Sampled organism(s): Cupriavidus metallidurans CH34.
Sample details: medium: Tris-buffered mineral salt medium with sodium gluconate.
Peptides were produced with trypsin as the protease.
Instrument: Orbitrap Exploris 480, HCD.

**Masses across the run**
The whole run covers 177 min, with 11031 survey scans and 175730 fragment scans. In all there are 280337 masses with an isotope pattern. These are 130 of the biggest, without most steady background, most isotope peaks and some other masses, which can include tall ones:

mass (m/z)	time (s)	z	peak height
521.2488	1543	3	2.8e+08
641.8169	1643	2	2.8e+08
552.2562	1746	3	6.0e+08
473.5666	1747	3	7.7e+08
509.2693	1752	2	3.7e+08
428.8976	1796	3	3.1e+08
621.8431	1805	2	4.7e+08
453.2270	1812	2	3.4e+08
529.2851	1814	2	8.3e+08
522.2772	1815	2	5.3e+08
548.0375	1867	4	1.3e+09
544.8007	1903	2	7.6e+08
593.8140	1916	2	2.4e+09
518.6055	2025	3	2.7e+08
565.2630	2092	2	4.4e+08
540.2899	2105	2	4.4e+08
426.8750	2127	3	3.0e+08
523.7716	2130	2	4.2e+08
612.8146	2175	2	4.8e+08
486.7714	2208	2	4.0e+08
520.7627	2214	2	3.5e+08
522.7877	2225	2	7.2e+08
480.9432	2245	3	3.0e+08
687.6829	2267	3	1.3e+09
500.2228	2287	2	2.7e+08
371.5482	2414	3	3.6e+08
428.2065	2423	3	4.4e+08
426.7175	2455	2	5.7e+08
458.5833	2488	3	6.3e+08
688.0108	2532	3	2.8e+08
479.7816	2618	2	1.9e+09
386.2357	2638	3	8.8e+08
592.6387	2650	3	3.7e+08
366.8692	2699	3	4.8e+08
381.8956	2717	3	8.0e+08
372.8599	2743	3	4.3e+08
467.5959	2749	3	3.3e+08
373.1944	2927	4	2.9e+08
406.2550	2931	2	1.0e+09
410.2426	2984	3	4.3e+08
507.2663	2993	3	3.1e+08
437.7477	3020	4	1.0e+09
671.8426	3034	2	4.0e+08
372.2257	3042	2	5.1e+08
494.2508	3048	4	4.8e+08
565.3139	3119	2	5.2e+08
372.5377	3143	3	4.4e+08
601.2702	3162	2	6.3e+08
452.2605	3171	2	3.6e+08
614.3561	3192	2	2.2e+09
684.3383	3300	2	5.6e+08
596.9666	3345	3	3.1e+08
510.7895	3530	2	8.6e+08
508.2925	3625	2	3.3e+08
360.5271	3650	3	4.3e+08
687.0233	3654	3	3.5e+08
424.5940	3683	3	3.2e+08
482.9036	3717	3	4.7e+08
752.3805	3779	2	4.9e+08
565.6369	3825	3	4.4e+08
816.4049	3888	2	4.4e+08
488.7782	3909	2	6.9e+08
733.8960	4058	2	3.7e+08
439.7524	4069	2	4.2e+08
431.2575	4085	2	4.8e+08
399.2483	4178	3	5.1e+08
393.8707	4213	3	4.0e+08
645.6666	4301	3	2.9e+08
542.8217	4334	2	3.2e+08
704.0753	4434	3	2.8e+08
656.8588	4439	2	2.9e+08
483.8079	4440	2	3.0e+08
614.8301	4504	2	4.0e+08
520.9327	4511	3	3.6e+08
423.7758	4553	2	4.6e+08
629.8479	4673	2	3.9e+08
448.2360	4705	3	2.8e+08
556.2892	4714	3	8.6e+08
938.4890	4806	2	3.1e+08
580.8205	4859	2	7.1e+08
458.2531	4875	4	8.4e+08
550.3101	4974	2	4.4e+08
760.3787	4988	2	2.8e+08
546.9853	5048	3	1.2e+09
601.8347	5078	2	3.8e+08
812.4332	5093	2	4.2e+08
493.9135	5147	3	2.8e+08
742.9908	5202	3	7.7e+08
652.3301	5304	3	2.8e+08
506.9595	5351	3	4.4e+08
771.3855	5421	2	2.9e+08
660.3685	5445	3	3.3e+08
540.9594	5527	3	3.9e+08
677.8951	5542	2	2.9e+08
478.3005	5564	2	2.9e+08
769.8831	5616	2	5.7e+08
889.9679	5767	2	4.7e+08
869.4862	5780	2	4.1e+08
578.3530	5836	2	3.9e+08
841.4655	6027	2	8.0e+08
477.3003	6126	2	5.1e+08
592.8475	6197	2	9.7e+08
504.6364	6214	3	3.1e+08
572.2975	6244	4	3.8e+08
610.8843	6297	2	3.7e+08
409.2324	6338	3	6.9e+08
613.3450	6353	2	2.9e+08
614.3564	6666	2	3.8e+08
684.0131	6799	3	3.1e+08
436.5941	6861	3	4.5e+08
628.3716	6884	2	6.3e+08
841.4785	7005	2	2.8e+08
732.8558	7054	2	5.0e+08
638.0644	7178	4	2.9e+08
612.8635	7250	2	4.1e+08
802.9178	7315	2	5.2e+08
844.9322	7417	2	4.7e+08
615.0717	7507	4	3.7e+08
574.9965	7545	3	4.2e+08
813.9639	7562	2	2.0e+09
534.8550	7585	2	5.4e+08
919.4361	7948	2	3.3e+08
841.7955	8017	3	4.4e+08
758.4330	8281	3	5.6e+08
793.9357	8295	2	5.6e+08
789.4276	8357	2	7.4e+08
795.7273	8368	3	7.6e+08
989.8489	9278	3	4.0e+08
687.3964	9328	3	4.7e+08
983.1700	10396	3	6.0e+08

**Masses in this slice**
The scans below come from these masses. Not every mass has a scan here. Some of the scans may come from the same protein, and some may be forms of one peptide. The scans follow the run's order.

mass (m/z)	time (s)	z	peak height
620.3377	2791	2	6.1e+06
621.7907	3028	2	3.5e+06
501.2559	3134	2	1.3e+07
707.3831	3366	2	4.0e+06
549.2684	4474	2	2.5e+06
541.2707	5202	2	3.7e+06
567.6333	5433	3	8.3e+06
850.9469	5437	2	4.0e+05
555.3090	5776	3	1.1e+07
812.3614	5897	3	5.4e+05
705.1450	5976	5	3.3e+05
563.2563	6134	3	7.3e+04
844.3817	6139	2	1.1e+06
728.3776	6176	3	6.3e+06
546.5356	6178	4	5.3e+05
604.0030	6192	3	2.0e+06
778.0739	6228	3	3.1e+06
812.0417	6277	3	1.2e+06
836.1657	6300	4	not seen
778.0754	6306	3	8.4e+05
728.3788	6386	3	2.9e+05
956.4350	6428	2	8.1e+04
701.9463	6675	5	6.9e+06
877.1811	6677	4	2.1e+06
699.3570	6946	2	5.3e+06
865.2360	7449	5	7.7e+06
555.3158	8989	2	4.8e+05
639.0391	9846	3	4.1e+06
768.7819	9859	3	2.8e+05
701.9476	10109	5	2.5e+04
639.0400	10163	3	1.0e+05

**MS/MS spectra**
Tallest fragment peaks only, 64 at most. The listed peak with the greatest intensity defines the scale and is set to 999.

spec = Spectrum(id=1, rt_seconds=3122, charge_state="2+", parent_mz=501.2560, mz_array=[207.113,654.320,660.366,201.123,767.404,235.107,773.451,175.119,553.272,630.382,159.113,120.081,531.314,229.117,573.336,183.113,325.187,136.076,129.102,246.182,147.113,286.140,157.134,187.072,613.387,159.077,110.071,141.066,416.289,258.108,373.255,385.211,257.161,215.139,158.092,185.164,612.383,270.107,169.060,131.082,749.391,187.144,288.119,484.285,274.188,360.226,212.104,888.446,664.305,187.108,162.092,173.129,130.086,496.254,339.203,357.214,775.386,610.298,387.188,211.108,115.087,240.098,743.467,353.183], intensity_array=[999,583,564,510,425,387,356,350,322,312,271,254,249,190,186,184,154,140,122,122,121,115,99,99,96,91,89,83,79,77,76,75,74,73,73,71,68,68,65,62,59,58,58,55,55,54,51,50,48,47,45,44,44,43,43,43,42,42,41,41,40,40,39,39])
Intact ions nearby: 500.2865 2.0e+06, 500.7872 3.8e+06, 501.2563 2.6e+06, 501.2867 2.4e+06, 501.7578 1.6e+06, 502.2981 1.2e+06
Peptide call: SFLTGSYAR (confident, 99%)
Assigned peaks:
ion	m/z
imm. F	120.081
imm. Y	136.076
y1-17	158.092
y1	175.119
a2	207.113
b2	235.107
y4	496.254
y5	553.272
y6	654.320
y7-18	749.391
y7	767.404

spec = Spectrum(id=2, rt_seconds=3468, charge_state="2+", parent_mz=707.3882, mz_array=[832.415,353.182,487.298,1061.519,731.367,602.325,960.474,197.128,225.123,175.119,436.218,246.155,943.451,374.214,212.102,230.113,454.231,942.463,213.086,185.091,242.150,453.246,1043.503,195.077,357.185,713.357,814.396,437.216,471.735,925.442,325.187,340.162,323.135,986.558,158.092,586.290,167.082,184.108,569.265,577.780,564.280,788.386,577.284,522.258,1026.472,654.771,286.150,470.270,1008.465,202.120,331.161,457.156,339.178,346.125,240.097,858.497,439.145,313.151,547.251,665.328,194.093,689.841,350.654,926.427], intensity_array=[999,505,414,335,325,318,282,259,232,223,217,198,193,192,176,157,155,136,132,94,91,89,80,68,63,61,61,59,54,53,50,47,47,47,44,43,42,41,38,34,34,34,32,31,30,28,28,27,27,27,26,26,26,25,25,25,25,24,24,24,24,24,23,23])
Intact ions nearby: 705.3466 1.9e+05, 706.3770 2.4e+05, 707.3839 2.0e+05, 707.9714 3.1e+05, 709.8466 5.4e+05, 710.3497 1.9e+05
Peptide call: AVEQGAQVTLIER (unlikely, 30%); else M[Oxidation]PRERQQLLAR (unlikely, 10%)
More than one peptide fits the precursor and some of the fragments.
Assigned peaks (best match):
ion	m/z
y1-17	158.092
y1	175.119
y2-18	286.150
y7	858.497
y9	986.558

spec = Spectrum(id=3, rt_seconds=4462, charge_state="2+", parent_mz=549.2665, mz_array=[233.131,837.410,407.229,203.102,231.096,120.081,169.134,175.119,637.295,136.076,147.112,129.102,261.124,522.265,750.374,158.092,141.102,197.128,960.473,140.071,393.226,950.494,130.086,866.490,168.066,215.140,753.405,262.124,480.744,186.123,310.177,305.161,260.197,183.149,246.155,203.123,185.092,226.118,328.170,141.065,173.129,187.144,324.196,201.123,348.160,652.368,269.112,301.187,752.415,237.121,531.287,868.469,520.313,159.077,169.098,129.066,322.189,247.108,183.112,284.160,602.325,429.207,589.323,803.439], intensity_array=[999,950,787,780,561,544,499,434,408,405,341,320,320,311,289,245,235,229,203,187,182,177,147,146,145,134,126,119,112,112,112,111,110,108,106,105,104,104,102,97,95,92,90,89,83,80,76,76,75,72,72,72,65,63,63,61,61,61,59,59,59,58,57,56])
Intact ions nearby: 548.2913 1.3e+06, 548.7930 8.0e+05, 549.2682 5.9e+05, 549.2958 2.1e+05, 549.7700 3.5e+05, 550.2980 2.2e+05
Peptide call: M[Oxidation]LSIDEAFR (confident, 99%)
Assigned peaks:
ion	m/z
imm. F	120.081
y1-17	158.092
y1	175.119
b2-64	197.128
a2	233.131
b2	261.124
b3-64	284.160
y2-17	305.161
y2	322.189
b3	348.160
y3	393.226
y4	522.265
y5	637.295
y6	750.374
y7	837.410
y8	950.494

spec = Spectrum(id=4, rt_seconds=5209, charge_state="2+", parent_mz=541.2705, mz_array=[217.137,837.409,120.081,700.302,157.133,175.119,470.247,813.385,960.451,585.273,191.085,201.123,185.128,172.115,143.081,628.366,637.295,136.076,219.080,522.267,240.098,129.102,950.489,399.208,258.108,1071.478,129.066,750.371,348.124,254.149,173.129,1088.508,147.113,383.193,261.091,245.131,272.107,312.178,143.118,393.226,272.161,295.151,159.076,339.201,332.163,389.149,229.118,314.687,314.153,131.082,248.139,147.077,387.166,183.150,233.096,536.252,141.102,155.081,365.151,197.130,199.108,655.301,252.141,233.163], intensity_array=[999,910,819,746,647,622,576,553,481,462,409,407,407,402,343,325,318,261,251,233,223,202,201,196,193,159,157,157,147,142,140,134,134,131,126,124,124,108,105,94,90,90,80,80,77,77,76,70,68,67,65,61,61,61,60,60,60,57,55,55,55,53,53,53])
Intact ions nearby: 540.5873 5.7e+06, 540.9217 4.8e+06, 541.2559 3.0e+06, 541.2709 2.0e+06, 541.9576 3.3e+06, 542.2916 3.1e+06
Compared with scan 3, the neutral mass is about 15.99 Da lighter. Shared peaks include that scan's y1, y3, y4, y5, y6, y7 and y8. Moved by the same mass: scan 3's b2 to 245.131, b3 to 332.163.
Peptide call: MLSIDEAFR (confident, 99%)
Assigned peaks:
ion	m/z
imm. F	120.081
y1	175.119
a2	217.137
b2	245.131
b3-18	314.153
b3	332.163
y3	393.226
y4	522.267
y5	637.295
y6	750.371
y7	837.409
y8	950.489
Probably co-isolated: IASMEQFLDDASHR, 3+, precursor 540.59. Ions: b2 185.128, b3 272.161, y2 312.178, y3 399.208, y4 470.247, y5 585.273, y6 700.302, y7 813.385, y8 960.451, y9 1088.508

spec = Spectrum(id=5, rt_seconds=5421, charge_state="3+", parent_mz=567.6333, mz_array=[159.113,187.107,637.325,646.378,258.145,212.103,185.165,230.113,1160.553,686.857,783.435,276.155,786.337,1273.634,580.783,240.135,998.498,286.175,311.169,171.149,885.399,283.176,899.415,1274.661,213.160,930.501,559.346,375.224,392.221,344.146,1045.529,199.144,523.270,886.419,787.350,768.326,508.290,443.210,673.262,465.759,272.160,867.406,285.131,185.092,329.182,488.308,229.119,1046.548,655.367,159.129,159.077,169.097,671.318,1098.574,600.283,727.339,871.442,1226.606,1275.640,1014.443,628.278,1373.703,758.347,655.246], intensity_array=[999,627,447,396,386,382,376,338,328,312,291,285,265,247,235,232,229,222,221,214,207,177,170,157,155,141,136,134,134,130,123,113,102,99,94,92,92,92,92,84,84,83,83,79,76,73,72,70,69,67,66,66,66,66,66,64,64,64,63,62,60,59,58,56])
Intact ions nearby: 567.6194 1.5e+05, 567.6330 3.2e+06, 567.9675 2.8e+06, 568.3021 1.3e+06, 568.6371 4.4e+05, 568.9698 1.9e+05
Peptide call: AASVVLDDFHSALVEK (confident, 99%)
Assigned peaks:
ion	m/z
internal AS	159.077
internal SV-28	159.113
internal SV-18	169.097
internal VV-28	171.149
internal VL-28	185.165
internal SV	187.107
internal VV	199.144
b3-18	212.103
internal VL	213.160
internal LD	229.119
b3	230.113
y2-18	258.145
internal SAL	272.160
y2	276.155
internal SVV	286.175
b4-18	311.169
b4	329.182
internal LDD	344.146
y3	375.224
y7(2+)	392.221
internal VLDD	443.210
y8(2+)	465.759
y4	488.308
y9(2+)	523.270
y5	559.346
y10(2+)	580.783
y11(2+)	637.325
y6	646.378
y12(2+)	686.857
y7	783.435
y8	930.501
y9	1045.529
y10	1160.553
y11	1273.634

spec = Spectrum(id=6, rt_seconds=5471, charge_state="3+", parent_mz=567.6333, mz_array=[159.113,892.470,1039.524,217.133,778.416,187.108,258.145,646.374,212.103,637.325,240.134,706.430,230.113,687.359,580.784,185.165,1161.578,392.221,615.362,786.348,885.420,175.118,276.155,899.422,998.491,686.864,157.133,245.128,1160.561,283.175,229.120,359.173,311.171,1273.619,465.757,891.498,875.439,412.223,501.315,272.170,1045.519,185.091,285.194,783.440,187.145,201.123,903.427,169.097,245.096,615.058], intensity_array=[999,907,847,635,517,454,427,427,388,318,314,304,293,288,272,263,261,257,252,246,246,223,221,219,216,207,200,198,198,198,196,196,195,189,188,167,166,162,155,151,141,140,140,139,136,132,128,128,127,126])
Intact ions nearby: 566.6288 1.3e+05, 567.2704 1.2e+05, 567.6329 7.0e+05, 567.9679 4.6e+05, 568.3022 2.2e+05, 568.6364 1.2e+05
Same precursor as scan 5. Shared peaks include scan 5's y7(2+), y8(2+), y9, y10, y10(2+), y11, y11(2+) and y12(2+).
Peptide call: AASVVLDDFHSALVEK (confident, 99%)
Assigned peaks:
ion	m/z
b3-18	212.103
b3	230.113
y2-18	258.145
y2	276.155
b4-18	311.171
y7(2+)	392.221
y8(2+)	465.757
y10(2+)	580.784
y11(2+)	637.325
y6	646.374
y12(2+)	686.864
y7	783.440
y9	1045.519
y10	1160.561
y11	1273.619

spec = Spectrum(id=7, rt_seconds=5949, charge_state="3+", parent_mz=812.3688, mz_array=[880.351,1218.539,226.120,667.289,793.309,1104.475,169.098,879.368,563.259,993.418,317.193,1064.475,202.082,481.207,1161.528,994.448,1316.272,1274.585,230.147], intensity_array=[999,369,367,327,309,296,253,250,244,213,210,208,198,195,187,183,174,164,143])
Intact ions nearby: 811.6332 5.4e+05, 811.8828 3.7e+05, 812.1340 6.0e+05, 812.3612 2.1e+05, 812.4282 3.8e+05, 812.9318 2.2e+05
Peptide call: VHDEWPDPAGLGPAISN[Deamidated]DMDAAR (probable, 95%)
Assigned peaks:
ion	m/z
internal PA	169.098
internal PAG	226.120
y3	317.193
b4	481.207
y5	563.259
b5	667.289
y7	793.309
b7	879.368
y8	880.351
y9	993.418
y10	1064.475
b10	1104.475
y11	1161.528
y12	1218.539
b12	1274.585

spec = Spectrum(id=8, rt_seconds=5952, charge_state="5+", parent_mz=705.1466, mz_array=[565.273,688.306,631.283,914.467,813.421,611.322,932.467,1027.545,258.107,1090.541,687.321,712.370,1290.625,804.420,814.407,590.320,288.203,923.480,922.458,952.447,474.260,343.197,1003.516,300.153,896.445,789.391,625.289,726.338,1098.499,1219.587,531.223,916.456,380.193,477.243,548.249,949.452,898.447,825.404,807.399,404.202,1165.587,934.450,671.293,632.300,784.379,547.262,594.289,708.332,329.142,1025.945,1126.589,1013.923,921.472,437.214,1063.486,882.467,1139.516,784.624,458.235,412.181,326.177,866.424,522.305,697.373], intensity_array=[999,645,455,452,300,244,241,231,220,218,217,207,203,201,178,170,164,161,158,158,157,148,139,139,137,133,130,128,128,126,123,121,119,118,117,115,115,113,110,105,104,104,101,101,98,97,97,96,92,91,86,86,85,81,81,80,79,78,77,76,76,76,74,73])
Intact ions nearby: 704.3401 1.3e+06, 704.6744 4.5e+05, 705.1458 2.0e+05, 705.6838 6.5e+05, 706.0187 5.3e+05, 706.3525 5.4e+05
Peptide call: AEGIEVLEHTQASQVAHM[Oxidation]DGEFVLTTTHGELR (probable, 90%)
Assigned peaks:
ion	m/z
b3	258.107
y2	288.203
internal EGI	300.153
internal LEH	380.193
internal HGEL	437.214
y4	474.260
y5-17	594.289
y5	611.322
b19(3+)	688.306
y6	712.370
y7	813.421
y8-18	896.445
y8	914.467
y9	1027.545

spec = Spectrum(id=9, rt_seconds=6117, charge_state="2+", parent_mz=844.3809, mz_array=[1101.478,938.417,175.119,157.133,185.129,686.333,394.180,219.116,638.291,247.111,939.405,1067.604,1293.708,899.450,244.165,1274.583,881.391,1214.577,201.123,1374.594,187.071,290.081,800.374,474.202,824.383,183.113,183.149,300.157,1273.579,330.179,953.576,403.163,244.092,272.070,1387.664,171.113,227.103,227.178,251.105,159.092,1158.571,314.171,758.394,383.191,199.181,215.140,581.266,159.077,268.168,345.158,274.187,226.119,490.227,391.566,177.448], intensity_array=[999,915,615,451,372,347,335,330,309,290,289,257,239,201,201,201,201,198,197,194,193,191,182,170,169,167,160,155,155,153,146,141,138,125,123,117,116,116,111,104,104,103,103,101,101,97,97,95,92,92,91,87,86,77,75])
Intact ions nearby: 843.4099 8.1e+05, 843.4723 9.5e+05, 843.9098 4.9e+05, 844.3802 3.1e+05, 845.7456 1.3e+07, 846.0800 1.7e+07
Peptide call: ALEC[Carbamidomethyl]LYGGWGGSFDR (confident, 99%)
Assigned peaks:
ion	m/z
a2	157.133
imm. W	159.092
y1	175.119
b2	185.129
internal EC[Carbamidomethyl]-18	272.070
internal EC[Carbamidomethyl]	290.081
b3	314.171
internal LEC[Carbamidomethyl]	403.163
b4	474.202
y5	581.266
y6	638.291
y8	881.391
y9	938.417
y10	1101.478
y11	1214.577
y12	1374.594

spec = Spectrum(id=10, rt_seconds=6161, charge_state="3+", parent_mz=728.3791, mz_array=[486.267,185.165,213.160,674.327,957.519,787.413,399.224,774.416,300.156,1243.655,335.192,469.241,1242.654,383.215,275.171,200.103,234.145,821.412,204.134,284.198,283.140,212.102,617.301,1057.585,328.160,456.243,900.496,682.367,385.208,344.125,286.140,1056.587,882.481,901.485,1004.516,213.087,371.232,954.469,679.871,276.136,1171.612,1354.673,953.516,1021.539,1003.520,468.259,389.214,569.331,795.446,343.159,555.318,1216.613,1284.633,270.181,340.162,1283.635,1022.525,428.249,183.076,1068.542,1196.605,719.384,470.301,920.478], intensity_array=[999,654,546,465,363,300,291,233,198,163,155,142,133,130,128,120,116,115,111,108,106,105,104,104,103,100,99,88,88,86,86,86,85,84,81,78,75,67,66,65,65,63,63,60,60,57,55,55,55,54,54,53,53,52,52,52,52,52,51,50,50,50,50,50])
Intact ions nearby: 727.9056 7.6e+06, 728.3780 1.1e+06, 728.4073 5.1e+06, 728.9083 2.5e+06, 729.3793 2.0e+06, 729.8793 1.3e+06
Peptide call: AQQLLFQASQDASIAIDHAR (probable, 90%)
Assigned peaks:
ion	m/z
b2-17	183.076
b2	200.103
b3	328.160
y3	383.215
y9-18(2+)	468.259
y6	682.367
y7	795.446
y8	882.481
b8	900.496
y9	953.516
y10	1068.542
y11	1196.605
y12	1283.635
b12-17	1284.633
y13	1354.673
Probably co-isolated: VLADVGLLGMPNAGK, 2+, precursor 727.91. Ions: y2 204.134, b2 213.160, y3 275.171, b3 284.198, y4 389.214, b4 399.224, y5 486.267, b6 555.318, y7 674.327, y8 787.413, y10 957.519, y11 1056.587, y12 1171.612, y13 1242.654

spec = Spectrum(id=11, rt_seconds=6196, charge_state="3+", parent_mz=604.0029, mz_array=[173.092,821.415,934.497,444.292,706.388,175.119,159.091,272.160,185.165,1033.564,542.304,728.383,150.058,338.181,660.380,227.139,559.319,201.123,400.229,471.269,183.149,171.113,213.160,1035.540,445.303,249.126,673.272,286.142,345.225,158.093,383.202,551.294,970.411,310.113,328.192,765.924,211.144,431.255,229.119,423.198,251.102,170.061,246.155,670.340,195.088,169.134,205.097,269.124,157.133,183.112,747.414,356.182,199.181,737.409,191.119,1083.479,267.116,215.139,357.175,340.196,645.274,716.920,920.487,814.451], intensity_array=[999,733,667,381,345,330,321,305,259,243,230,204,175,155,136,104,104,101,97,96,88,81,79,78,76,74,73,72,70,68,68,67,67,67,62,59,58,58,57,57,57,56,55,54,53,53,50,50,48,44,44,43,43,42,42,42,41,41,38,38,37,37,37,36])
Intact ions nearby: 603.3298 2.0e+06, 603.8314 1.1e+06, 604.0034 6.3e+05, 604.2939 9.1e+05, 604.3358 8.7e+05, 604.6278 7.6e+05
Peptide call: HGDLKPVKPSFLIEVM (probable, 90%)
Assigned peaks:
ion	m/z
y1	150.058
b2	195.088
y2	249.126
b3	310.113
b4	423.198
b5	551.294
b12(2+)	660.380
b13(2+)	716.920
b7	747.414

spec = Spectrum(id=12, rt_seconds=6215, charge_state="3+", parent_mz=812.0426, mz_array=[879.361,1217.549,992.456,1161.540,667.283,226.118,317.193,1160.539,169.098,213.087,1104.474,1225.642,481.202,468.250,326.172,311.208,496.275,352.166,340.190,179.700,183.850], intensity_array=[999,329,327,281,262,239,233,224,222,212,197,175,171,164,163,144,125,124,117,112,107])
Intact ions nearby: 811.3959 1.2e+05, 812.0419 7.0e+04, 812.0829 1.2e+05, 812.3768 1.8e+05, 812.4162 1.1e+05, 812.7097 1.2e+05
Relative to scan 7, this peptide measures about 0.98 Da lighter. Shared peaks include scan 7's b4, b5, b7, b10 and y3. Shifted by that mass: scan 7's y9 to 992.456, y11 to 1160.539.
Peptide call: VHDEWPDPAGLGPAISNDMDAAR (probable, 90%)
Assigned peaks:
ion	m/z
internal PA	169.098
internal PD	213.087
internal PAG	226.118
y3	317.193
b3	352.166
b4	481.202
b5	667.283
b7	879.361
y9	992.456
b10	1104.474
y11	1160.539
y11 iso1	1161.540
b11	1217.549

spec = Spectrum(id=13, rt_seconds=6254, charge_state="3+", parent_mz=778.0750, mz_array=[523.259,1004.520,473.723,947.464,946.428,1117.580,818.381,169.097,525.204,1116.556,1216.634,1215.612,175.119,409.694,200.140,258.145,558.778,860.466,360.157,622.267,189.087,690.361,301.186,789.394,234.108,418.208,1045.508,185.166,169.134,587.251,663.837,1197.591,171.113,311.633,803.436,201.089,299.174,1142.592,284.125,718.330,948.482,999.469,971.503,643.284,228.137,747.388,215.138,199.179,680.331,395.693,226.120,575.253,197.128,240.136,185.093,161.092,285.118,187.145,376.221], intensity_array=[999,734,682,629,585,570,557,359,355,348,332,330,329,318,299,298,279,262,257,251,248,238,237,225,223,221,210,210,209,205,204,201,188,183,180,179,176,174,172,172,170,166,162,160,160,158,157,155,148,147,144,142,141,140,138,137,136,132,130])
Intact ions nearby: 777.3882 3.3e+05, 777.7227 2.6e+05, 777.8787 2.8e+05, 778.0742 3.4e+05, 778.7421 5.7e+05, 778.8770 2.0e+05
Peptide call: HSGNEPPVQVAVIGSGGAAMAAALK (probable, 90%)
Assigned peaks:
ion	m/z
internal PV-28	169.134
internal VA	171.113
internal PV	197.128
internal VQ-28	200.140
internal VQ	228.137
internal IGS-18	240.136
internal IGS	258.145
internal QVA	299.174
b6(2+)	311.633
b7(2+)	360.157
b8(2+)	409.694
b9(2+)	473.723
b10(2+)	523.259
b5	525.204
b11(2+)	558.778
y9	803.436
b8	818.381
y10	860.466
y12	1004.520
b10	1045.508
b11	1116.556
b12-18	1197.591
b12	1215.612

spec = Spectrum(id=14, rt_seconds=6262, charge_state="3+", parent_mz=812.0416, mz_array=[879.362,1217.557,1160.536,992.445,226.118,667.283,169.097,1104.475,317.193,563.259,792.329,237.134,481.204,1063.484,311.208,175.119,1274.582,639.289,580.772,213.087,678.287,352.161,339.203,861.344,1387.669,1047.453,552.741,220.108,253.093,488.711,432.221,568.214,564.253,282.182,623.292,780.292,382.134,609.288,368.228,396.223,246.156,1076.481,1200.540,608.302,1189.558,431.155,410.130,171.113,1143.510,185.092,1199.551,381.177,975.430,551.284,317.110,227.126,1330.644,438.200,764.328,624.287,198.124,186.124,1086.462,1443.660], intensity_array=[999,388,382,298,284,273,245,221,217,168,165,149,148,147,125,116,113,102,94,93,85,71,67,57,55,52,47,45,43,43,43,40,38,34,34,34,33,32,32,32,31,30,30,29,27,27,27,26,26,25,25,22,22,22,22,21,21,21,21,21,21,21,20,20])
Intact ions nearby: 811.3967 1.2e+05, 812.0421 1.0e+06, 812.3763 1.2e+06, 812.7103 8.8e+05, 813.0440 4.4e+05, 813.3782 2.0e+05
Same precursor as scan 12. Shared peaks include scan 12's b4, b5, b7, b10, b11, y3, y9 and y11.
Peptide call: VHDEWPDPAGLGPAISNDMDAAR (confident, 99%)
Assigned peaks:
ion	m/z
internal PA	169.097
internal GL	171.113
y1	175.119
internal PD-28	185.092
internal PD	213.087
internal PAG	226.118
b2	237.134
y2	246.156
internal HD	253.093
internal PAI	282.182
internal SND	317.110
y3	317.193
internal PAGL	339.203
b3	352.161
internal PDPA	381.177
internal HDE	382.134
internal PAGLG	396.223
internal DEW	431.155
y4	432.221
internal PDPAG	438.200
b4	481.204
b8(2+)	488.711
internal PDPAGL	551.284
b10(2+)	552.741
y5	563.259
internal HDEW	568.214
y11(2+)	580.772
b11(2+)	609.288
a5	639.289
b5	667.283
y6	678.287
b6	764.328
y7	792.329
b7-18	861.344
b7	879.362
y9	992.445
b9	1047.453
y10	1063.484
a10	1076.481
b10-18	1086.462
b10	1104.475
y11-17	1143.510
y11	1160.536
a11	1189.558
b11-18	1199.551
y12-17	1200.540
b11	1217.557
b12	1274.582
y13	1330.644
y14	1387.669

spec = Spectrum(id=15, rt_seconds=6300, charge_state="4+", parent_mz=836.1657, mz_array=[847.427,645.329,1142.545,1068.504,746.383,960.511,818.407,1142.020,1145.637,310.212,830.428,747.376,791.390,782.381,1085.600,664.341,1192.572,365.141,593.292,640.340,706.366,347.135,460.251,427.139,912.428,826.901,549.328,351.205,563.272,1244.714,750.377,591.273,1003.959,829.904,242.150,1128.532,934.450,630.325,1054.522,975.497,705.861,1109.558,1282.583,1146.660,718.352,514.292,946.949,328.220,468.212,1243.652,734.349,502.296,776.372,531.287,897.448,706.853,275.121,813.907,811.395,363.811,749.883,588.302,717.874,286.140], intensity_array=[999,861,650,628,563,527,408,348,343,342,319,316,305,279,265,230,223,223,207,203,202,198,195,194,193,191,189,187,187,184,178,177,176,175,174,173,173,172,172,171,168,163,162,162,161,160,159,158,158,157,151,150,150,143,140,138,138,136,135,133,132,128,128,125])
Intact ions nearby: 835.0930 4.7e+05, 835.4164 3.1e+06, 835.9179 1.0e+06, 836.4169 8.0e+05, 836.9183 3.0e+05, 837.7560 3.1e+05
Peptide call: AEGIEVLDHTQASHVAYAGGEFVLTTGQGEVR (probable, 90%)
Assigned peaks:
ion	m/z
y5-17(2+)	286.140
y4	460.251
y5	588.302
y6	645.329
y19(3+)	664.341
y7	746.383
y31(4+)	818.407
b16(2+)	829.904
y8	847.427
b18(2+)	946.949
y9	960.511
b21(2+)	1068.504
b22(2+)	1142.020

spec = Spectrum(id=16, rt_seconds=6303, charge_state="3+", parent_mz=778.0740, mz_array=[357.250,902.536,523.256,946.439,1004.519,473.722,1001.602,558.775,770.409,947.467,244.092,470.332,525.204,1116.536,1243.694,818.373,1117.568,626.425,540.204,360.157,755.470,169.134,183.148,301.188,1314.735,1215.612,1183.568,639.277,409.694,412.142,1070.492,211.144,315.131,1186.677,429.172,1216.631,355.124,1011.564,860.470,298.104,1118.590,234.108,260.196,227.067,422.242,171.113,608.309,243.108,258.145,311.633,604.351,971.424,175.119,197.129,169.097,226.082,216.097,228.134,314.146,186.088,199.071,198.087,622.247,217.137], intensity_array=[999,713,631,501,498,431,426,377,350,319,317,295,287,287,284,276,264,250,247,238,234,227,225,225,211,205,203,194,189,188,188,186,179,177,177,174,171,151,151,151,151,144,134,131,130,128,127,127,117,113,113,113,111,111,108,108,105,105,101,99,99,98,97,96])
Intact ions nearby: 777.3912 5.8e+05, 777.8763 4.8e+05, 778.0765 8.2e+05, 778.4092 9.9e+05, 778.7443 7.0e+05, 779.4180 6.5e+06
The same precursor as scan 13. Shared peaks include scan 13's b8(2+), b9(2+), b10(2+), b11, b11(2+), b12, y10 and y12.
Peptide call: HSGNEPPVQVAVIGSGGAAMAAALK (confident, 99%)
Assigned peaks:
ion	m/z
internal GGA	186.088
internal IGS	258.145
y2	260.196
b6(2+)	311.633
b7(2+)	360.157
b8(2+)	409.694
internal PPVQ	422.242
b9(2+)	473.722
b10(2+)	523.256
b5	525.204
b11(2+)	558.775
y6	604.351
b12(2+)	608.309
b6	622.247
b8	818.373
y10	860.470
b9	946.439
y12	1004.519
b11	1116.536
b12	1215.612

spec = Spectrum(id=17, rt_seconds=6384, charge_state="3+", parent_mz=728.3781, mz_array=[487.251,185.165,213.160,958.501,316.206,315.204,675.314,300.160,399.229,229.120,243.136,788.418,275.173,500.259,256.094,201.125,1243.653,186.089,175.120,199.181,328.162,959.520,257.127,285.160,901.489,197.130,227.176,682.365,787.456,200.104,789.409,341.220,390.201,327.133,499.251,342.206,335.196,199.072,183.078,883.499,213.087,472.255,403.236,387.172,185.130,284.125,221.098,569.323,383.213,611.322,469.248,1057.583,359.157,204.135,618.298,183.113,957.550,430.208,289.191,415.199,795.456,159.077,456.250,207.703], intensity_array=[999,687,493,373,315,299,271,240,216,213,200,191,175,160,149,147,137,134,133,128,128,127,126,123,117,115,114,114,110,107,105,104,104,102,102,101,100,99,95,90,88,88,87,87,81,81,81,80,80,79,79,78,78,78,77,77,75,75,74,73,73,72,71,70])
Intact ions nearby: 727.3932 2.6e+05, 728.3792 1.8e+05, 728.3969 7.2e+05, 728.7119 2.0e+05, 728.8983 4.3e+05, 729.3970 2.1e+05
The same precursor as scan 10, but 4 min later. Shared peaks include that scan's b2, b3, y3, y6 and y7.
Peptide call: AQQLLFQASQDASIAIDHAR (probable, 90%)
Assigned peaks:
ion	m/z
y1	175.120
b2-17	183.078
b2	200.104
b3	328.162
y3	383.213
y5	611.322
y6	682.365
y7	795.456

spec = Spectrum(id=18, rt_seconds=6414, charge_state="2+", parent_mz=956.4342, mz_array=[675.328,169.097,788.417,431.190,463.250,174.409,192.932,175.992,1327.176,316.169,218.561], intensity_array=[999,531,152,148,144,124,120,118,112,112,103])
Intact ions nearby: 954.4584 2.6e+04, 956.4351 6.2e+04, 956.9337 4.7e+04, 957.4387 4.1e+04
Peptide call: PAFDTGDQYEIPDTASGK (probable, 90%)
Assigned peaks:
ion	m/z
b2	169.097
b3	316.169
b4	431.190
y5	463.250
y7	675.328
y8	788.417

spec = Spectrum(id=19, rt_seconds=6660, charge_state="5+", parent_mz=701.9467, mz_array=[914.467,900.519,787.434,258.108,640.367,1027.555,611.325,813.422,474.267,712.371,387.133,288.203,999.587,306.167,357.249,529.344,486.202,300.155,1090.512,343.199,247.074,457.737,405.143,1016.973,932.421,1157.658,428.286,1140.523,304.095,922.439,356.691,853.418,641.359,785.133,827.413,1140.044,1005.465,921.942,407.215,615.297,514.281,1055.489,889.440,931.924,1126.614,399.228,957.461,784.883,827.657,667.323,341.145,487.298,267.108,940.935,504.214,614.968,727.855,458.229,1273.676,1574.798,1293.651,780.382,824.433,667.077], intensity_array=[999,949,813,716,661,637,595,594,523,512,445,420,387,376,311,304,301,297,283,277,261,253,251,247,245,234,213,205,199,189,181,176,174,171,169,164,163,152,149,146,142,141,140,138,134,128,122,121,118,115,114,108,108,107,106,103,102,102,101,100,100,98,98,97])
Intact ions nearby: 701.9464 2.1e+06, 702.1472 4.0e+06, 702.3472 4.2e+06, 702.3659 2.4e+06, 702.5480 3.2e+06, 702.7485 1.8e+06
Compared with scan 8, the neutral mass is about 16.00 Da lighter. Recurring here: scan 8's b3, y2, y4, y5, y6, y7, y8 and y9.
Peptide call: AEGIEVLEHTQASQVAHMDGEFVLTTTHGELR (probable, 90%)
Assigned peaks:
ion	m/z
b3	258.108
internal EH	267.108
y2	288.203
internal EGI	300.155
y5(2+)	306.167
y6(2+)	356.691
y7(2+)	407.215
y8(2+)	457.737
y4	474.267
y9(2+)	514.281
y5	611.325
y16(3+)	614.968
y16(3+) iso1	615.297
y6	712.371
y7	813.422
y15(2+)	853.418
y8	914.467
y16(2+)	921.942
y16(2+) iso1	922.439
y17(2+)	957.461
y9	1027.555
y10	1126.614
y11	1273.676
y14	1574.798
Probably co-isolated: DMGTVIFPDAPLK, 2+, precursor 702.37. Ions: b2 247.074, b3 304.095, y3 357.249, b4 405.143, y4 428.286, b5 504.214, y6 640.367, y7 787.434, y8 900.519, y9 999.587, y11 1157.658

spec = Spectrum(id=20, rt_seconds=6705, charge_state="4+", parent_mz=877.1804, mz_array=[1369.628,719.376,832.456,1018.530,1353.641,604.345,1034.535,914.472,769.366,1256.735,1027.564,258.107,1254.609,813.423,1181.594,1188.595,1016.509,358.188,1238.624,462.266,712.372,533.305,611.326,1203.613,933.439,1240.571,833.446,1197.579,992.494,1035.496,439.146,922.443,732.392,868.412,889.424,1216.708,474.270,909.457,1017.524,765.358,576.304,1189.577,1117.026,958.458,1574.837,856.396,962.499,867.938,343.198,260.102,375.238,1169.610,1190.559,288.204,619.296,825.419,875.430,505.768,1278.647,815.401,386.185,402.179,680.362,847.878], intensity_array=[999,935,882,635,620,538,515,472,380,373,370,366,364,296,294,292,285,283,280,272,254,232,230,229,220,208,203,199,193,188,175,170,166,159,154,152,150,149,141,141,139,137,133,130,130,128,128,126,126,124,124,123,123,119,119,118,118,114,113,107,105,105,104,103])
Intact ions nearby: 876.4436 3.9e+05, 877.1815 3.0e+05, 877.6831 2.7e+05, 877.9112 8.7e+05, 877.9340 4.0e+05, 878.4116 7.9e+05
The same neutral mass as scan 19, in a different charge state. Shared peaks include that scan's b3, y2, y4, y5, y6, y7, y8 and y9.
Peptide call: AEGIEVLEHTQASQVAHMDGEFVLTTTHGELR (probable, 90%)
Assigned peaks:
ion	m/z
b3	258.107
y2	288.204
y4	474.270
y9-17(2+)	505.768
y5	611.326
y6	712.372
y7	813.423
y8	914.472
y9	1027.564
b21(2+)	1117.026
b11-18	1189.577
b22(2+)	1190.559
b12	1278.647

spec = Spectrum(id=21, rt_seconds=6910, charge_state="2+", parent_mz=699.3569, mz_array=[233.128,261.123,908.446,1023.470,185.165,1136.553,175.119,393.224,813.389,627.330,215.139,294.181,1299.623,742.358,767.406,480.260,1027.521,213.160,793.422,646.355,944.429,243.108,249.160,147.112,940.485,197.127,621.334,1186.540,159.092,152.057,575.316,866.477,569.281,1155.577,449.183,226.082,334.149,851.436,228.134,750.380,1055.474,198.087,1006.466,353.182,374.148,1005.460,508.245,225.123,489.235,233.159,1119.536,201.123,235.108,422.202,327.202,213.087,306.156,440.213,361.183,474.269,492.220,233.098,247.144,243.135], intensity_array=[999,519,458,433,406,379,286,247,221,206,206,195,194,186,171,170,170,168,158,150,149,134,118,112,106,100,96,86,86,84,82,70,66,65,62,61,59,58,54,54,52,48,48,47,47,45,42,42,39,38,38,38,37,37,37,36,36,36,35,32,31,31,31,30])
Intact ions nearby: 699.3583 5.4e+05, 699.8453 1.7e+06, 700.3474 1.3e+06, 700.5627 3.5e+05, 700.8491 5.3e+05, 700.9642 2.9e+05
Peptide call: EIQSFFATLADR (confident, 99%)
Assigned peaks:
ion	m/z
y1	175.119
a2	215.139
b2-18	225.123
b2	243.135
b3-18	353.182
y3	361.183
b4-18	440.213
y4	474.269
y10-18(2+)	569.281
y5	575.316
y6	646.355
y7	793.422
y8	940.485
y9	1027.521
y10	1155.577

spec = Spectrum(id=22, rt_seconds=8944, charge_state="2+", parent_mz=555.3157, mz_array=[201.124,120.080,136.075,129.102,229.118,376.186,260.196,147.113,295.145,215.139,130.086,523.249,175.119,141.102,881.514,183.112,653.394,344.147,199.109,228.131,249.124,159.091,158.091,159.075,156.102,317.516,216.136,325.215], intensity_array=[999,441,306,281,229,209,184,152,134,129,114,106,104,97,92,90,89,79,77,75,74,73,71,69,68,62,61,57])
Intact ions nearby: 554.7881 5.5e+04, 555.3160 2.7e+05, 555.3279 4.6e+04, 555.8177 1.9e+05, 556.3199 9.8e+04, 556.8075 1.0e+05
Peptide call: DIDIFFVLK (confident, 99%)
Assigned peaks:
ion	m/z
imm. F	120.080
y1-18	129.102
y1-17	130.086
y1	147.113
a2	201.124
b2	229.118
y2	260.196
internal FF	295.145
b3	344.147
internal DIF	376.186
y5	653.394
y7	881.514

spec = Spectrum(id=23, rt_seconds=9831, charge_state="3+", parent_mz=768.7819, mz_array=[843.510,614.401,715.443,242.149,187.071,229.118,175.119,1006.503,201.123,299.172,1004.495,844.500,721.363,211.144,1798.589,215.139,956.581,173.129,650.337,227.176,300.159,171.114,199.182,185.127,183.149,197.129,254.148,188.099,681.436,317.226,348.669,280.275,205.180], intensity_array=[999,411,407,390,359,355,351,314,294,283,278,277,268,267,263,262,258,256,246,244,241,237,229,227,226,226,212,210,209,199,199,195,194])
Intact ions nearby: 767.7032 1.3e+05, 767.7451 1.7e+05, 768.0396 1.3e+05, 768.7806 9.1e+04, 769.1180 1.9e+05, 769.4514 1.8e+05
Peptide call: LIGVQAVAPEAGELIQTAALAIR (probable, 90%)
Assigned peaks:
ion	m/z
y1	175.119
a2	199.182
b2	227.176
internal AVA	242.149
internal VQA	299.172
y6	614.401
b7	681.436
y7	715.443
y8	843.510
y9	956.581

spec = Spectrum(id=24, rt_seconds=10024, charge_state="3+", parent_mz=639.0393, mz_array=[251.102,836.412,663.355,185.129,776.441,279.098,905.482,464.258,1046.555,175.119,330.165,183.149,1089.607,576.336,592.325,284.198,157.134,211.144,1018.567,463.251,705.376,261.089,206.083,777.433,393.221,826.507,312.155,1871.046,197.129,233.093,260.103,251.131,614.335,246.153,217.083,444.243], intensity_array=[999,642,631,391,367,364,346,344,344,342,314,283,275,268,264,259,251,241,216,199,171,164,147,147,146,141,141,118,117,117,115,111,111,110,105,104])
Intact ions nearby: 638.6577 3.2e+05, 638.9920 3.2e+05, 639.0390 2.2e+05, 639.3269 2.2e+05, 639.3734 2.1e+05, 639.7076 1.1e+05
Peptide call: LAVIGSSVVALELAQAFAR (confident, 99%)
Assigned peaks:
ion	m/z
a2	157.134
y1	175.119
b2	185.129
y2	246.153
b3	284.198
y3	393.221
y8-18(2+)	444.243
y4	464.258
y5	592.325
y6	663.355
y7	776.441
b9	826.507
y8	905.482
y9	1018.567
y10	1089.607

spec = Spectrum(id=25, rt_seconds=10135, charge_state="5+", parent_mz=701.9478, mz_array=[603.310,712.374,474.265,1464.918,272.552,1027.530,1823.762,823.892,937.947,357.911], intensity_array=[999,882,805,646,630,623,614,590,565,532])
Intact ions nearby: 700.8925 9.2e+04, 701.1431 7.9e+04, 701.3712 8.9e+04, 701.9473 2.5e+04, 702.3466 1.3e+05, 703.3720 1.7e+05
Peptide call: AEGIEVLEHTQASQVAHMDGEFVLTTTHGELR (possible, 60%)
Assigned peaks:
ion	m/z
y4	474.265
b7	712.374
b16-17(2+)	823.892

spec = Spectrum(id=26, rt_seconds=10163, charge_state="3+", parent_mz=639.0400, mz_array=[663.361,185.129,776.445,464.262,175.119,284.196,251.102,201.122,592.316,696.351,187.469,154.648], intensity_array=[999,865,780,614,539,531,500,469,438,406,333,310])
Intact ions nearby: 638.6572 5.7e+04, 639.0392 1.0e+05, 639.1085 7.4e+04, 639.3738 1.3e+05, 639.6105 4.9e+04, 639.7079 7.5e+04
The same precursor as scan 24, but 2 min later. Recurring here: that scan's b2, b3, y1, y4, y5, y6 and y7.
Peptide call: LAVIGSSVVALELAQAFAR (probable, 90%)
Assigned peaks:
ion	m/z
y1	175.119
b2	185.129
b3	284.196
y4	464.262
y5	592.316
y6	663.361
y7	776.445

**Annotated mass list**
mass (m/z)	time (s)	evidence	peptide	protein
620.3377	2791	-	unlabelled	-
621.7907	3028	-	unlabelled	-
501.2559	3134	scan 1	SFLTGSYAR	Nucleotidyltransferase (Q1LKV9)
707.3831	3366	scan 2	AVEQGAQVTLIER (only a guess)	merA, if the peptide is right
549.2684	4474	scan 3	M[Oxidation]LSIDEAFR	Nucleotidyltransferase (Q1LKV9)
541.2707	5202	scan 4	MLSIDEAFR	Nucleotidyltransferase (Q1LKV9)
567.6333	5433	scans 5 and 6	AASVVLDDFHSALVEK	Nucleotidyltransferase (Q1LKV9)
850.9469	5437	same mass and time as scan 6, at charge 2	AASVVLDDFHSALVEK	Nucleotidyltransferase (Q1LKV9)
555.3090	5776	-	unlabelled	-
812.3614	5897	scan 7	VHDEWPDPAGLGPAISN[Deamidated]DMDAAR	Nucleotidyltransferase (Q1LKV9)
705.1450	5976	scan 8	AEGIEVLEHTQASQVAHM[Oxidation]DGEFVLTTTHGELR	merA
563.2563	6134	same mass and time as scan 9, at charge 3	ALEC[Carbamidomethyl]LYGGWGGSFDR	Nucleotidyltransferase (Q1LKV9)
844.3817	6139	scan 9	ALEC[Carbamidomethyl]LYGGWGGSFDR	Nucleotidyltransferase (Q1LKV9)
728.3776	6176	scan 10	AQQLLFQASQDASIAIDHAR	Nucleotidyltransferase (Q1LKV9)
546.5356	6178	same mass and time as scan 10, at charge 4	AQQLLFQASQDASIAIDHAR	Nucleotidyltransferase (Q1LKV9)
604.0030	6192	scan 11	HGDLKPVKPSFLIEVM	Nucleotidyltransferase (Q1LKV9)
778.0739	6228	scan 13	HSGNEPPVQVAVIGSGGAAMAAALK	merA
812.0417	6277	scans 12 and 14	VHDEWPDPAGLGPAISNDMDAAR	Nucleotidyltransferase (Q1LKV9)
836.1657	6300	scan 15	AEGIEVLDHTQASHVAYAGGEFVLTTGQGEVR	a variant or close relative of merA
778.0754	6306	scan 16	HSGNEPPVQVAVIGSGGAAMAAALK	merA
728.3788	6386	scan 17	AQQLLFQASQDASIAIDHAR	Nucleotidyltransferase (Q1LKV9)
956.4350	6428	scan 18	PAFDTGDQYEIPDTASGK	Nucleotidyltransferase (Q1LKV9)
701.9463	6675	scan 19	AEGIEVLEHTQASQVAHMDGEFVLTTTHGELR	merA
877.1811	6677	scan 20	AEGIEVLEHTQASQVAHMDGEFVLTTTHGELR	merA
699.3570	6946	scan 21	EIQSFFATLADR	Nucleotidyltransferase (Q1LKV9)
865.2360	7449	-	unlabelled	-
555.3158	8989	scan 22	DIDIFFVLK	Nucleotidyltransferase (Q1LKV9)
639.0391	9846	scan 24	LAVIGSSVVALELAQAFAR	merA
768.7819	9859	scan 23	LIGVQAVAPEAGELIQTAALAIR	merA
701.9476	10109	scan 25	AEGIEVLEHTQASQVAHMDGEFVLTTTHGELR (uncertain)	merA, if the peptide is right
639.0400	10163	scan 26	LAVIGSSVVALELAQAFAR	merA

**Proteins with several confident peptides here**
- Scans 1, 3, 4, 5, 6, 7, 9, 10, 11, 12, 14, 17, 18, 21 and 22: 10 peptides of Nucleotidyltransferase (Rmet_2340, Q1LKV9). These scans cover residues 1-9, 45-53, 62-70, 80-95, 133-150, 190-255 and 259-278 of its 300 residues.
- Scans 8, 13, 15, 16, 19, 20, 23, 24 and 26: 5 peptides of Mercuric reductase (merA, A0AAI8V071) or of its close relatives. Scans 2 and 25 may belong here too.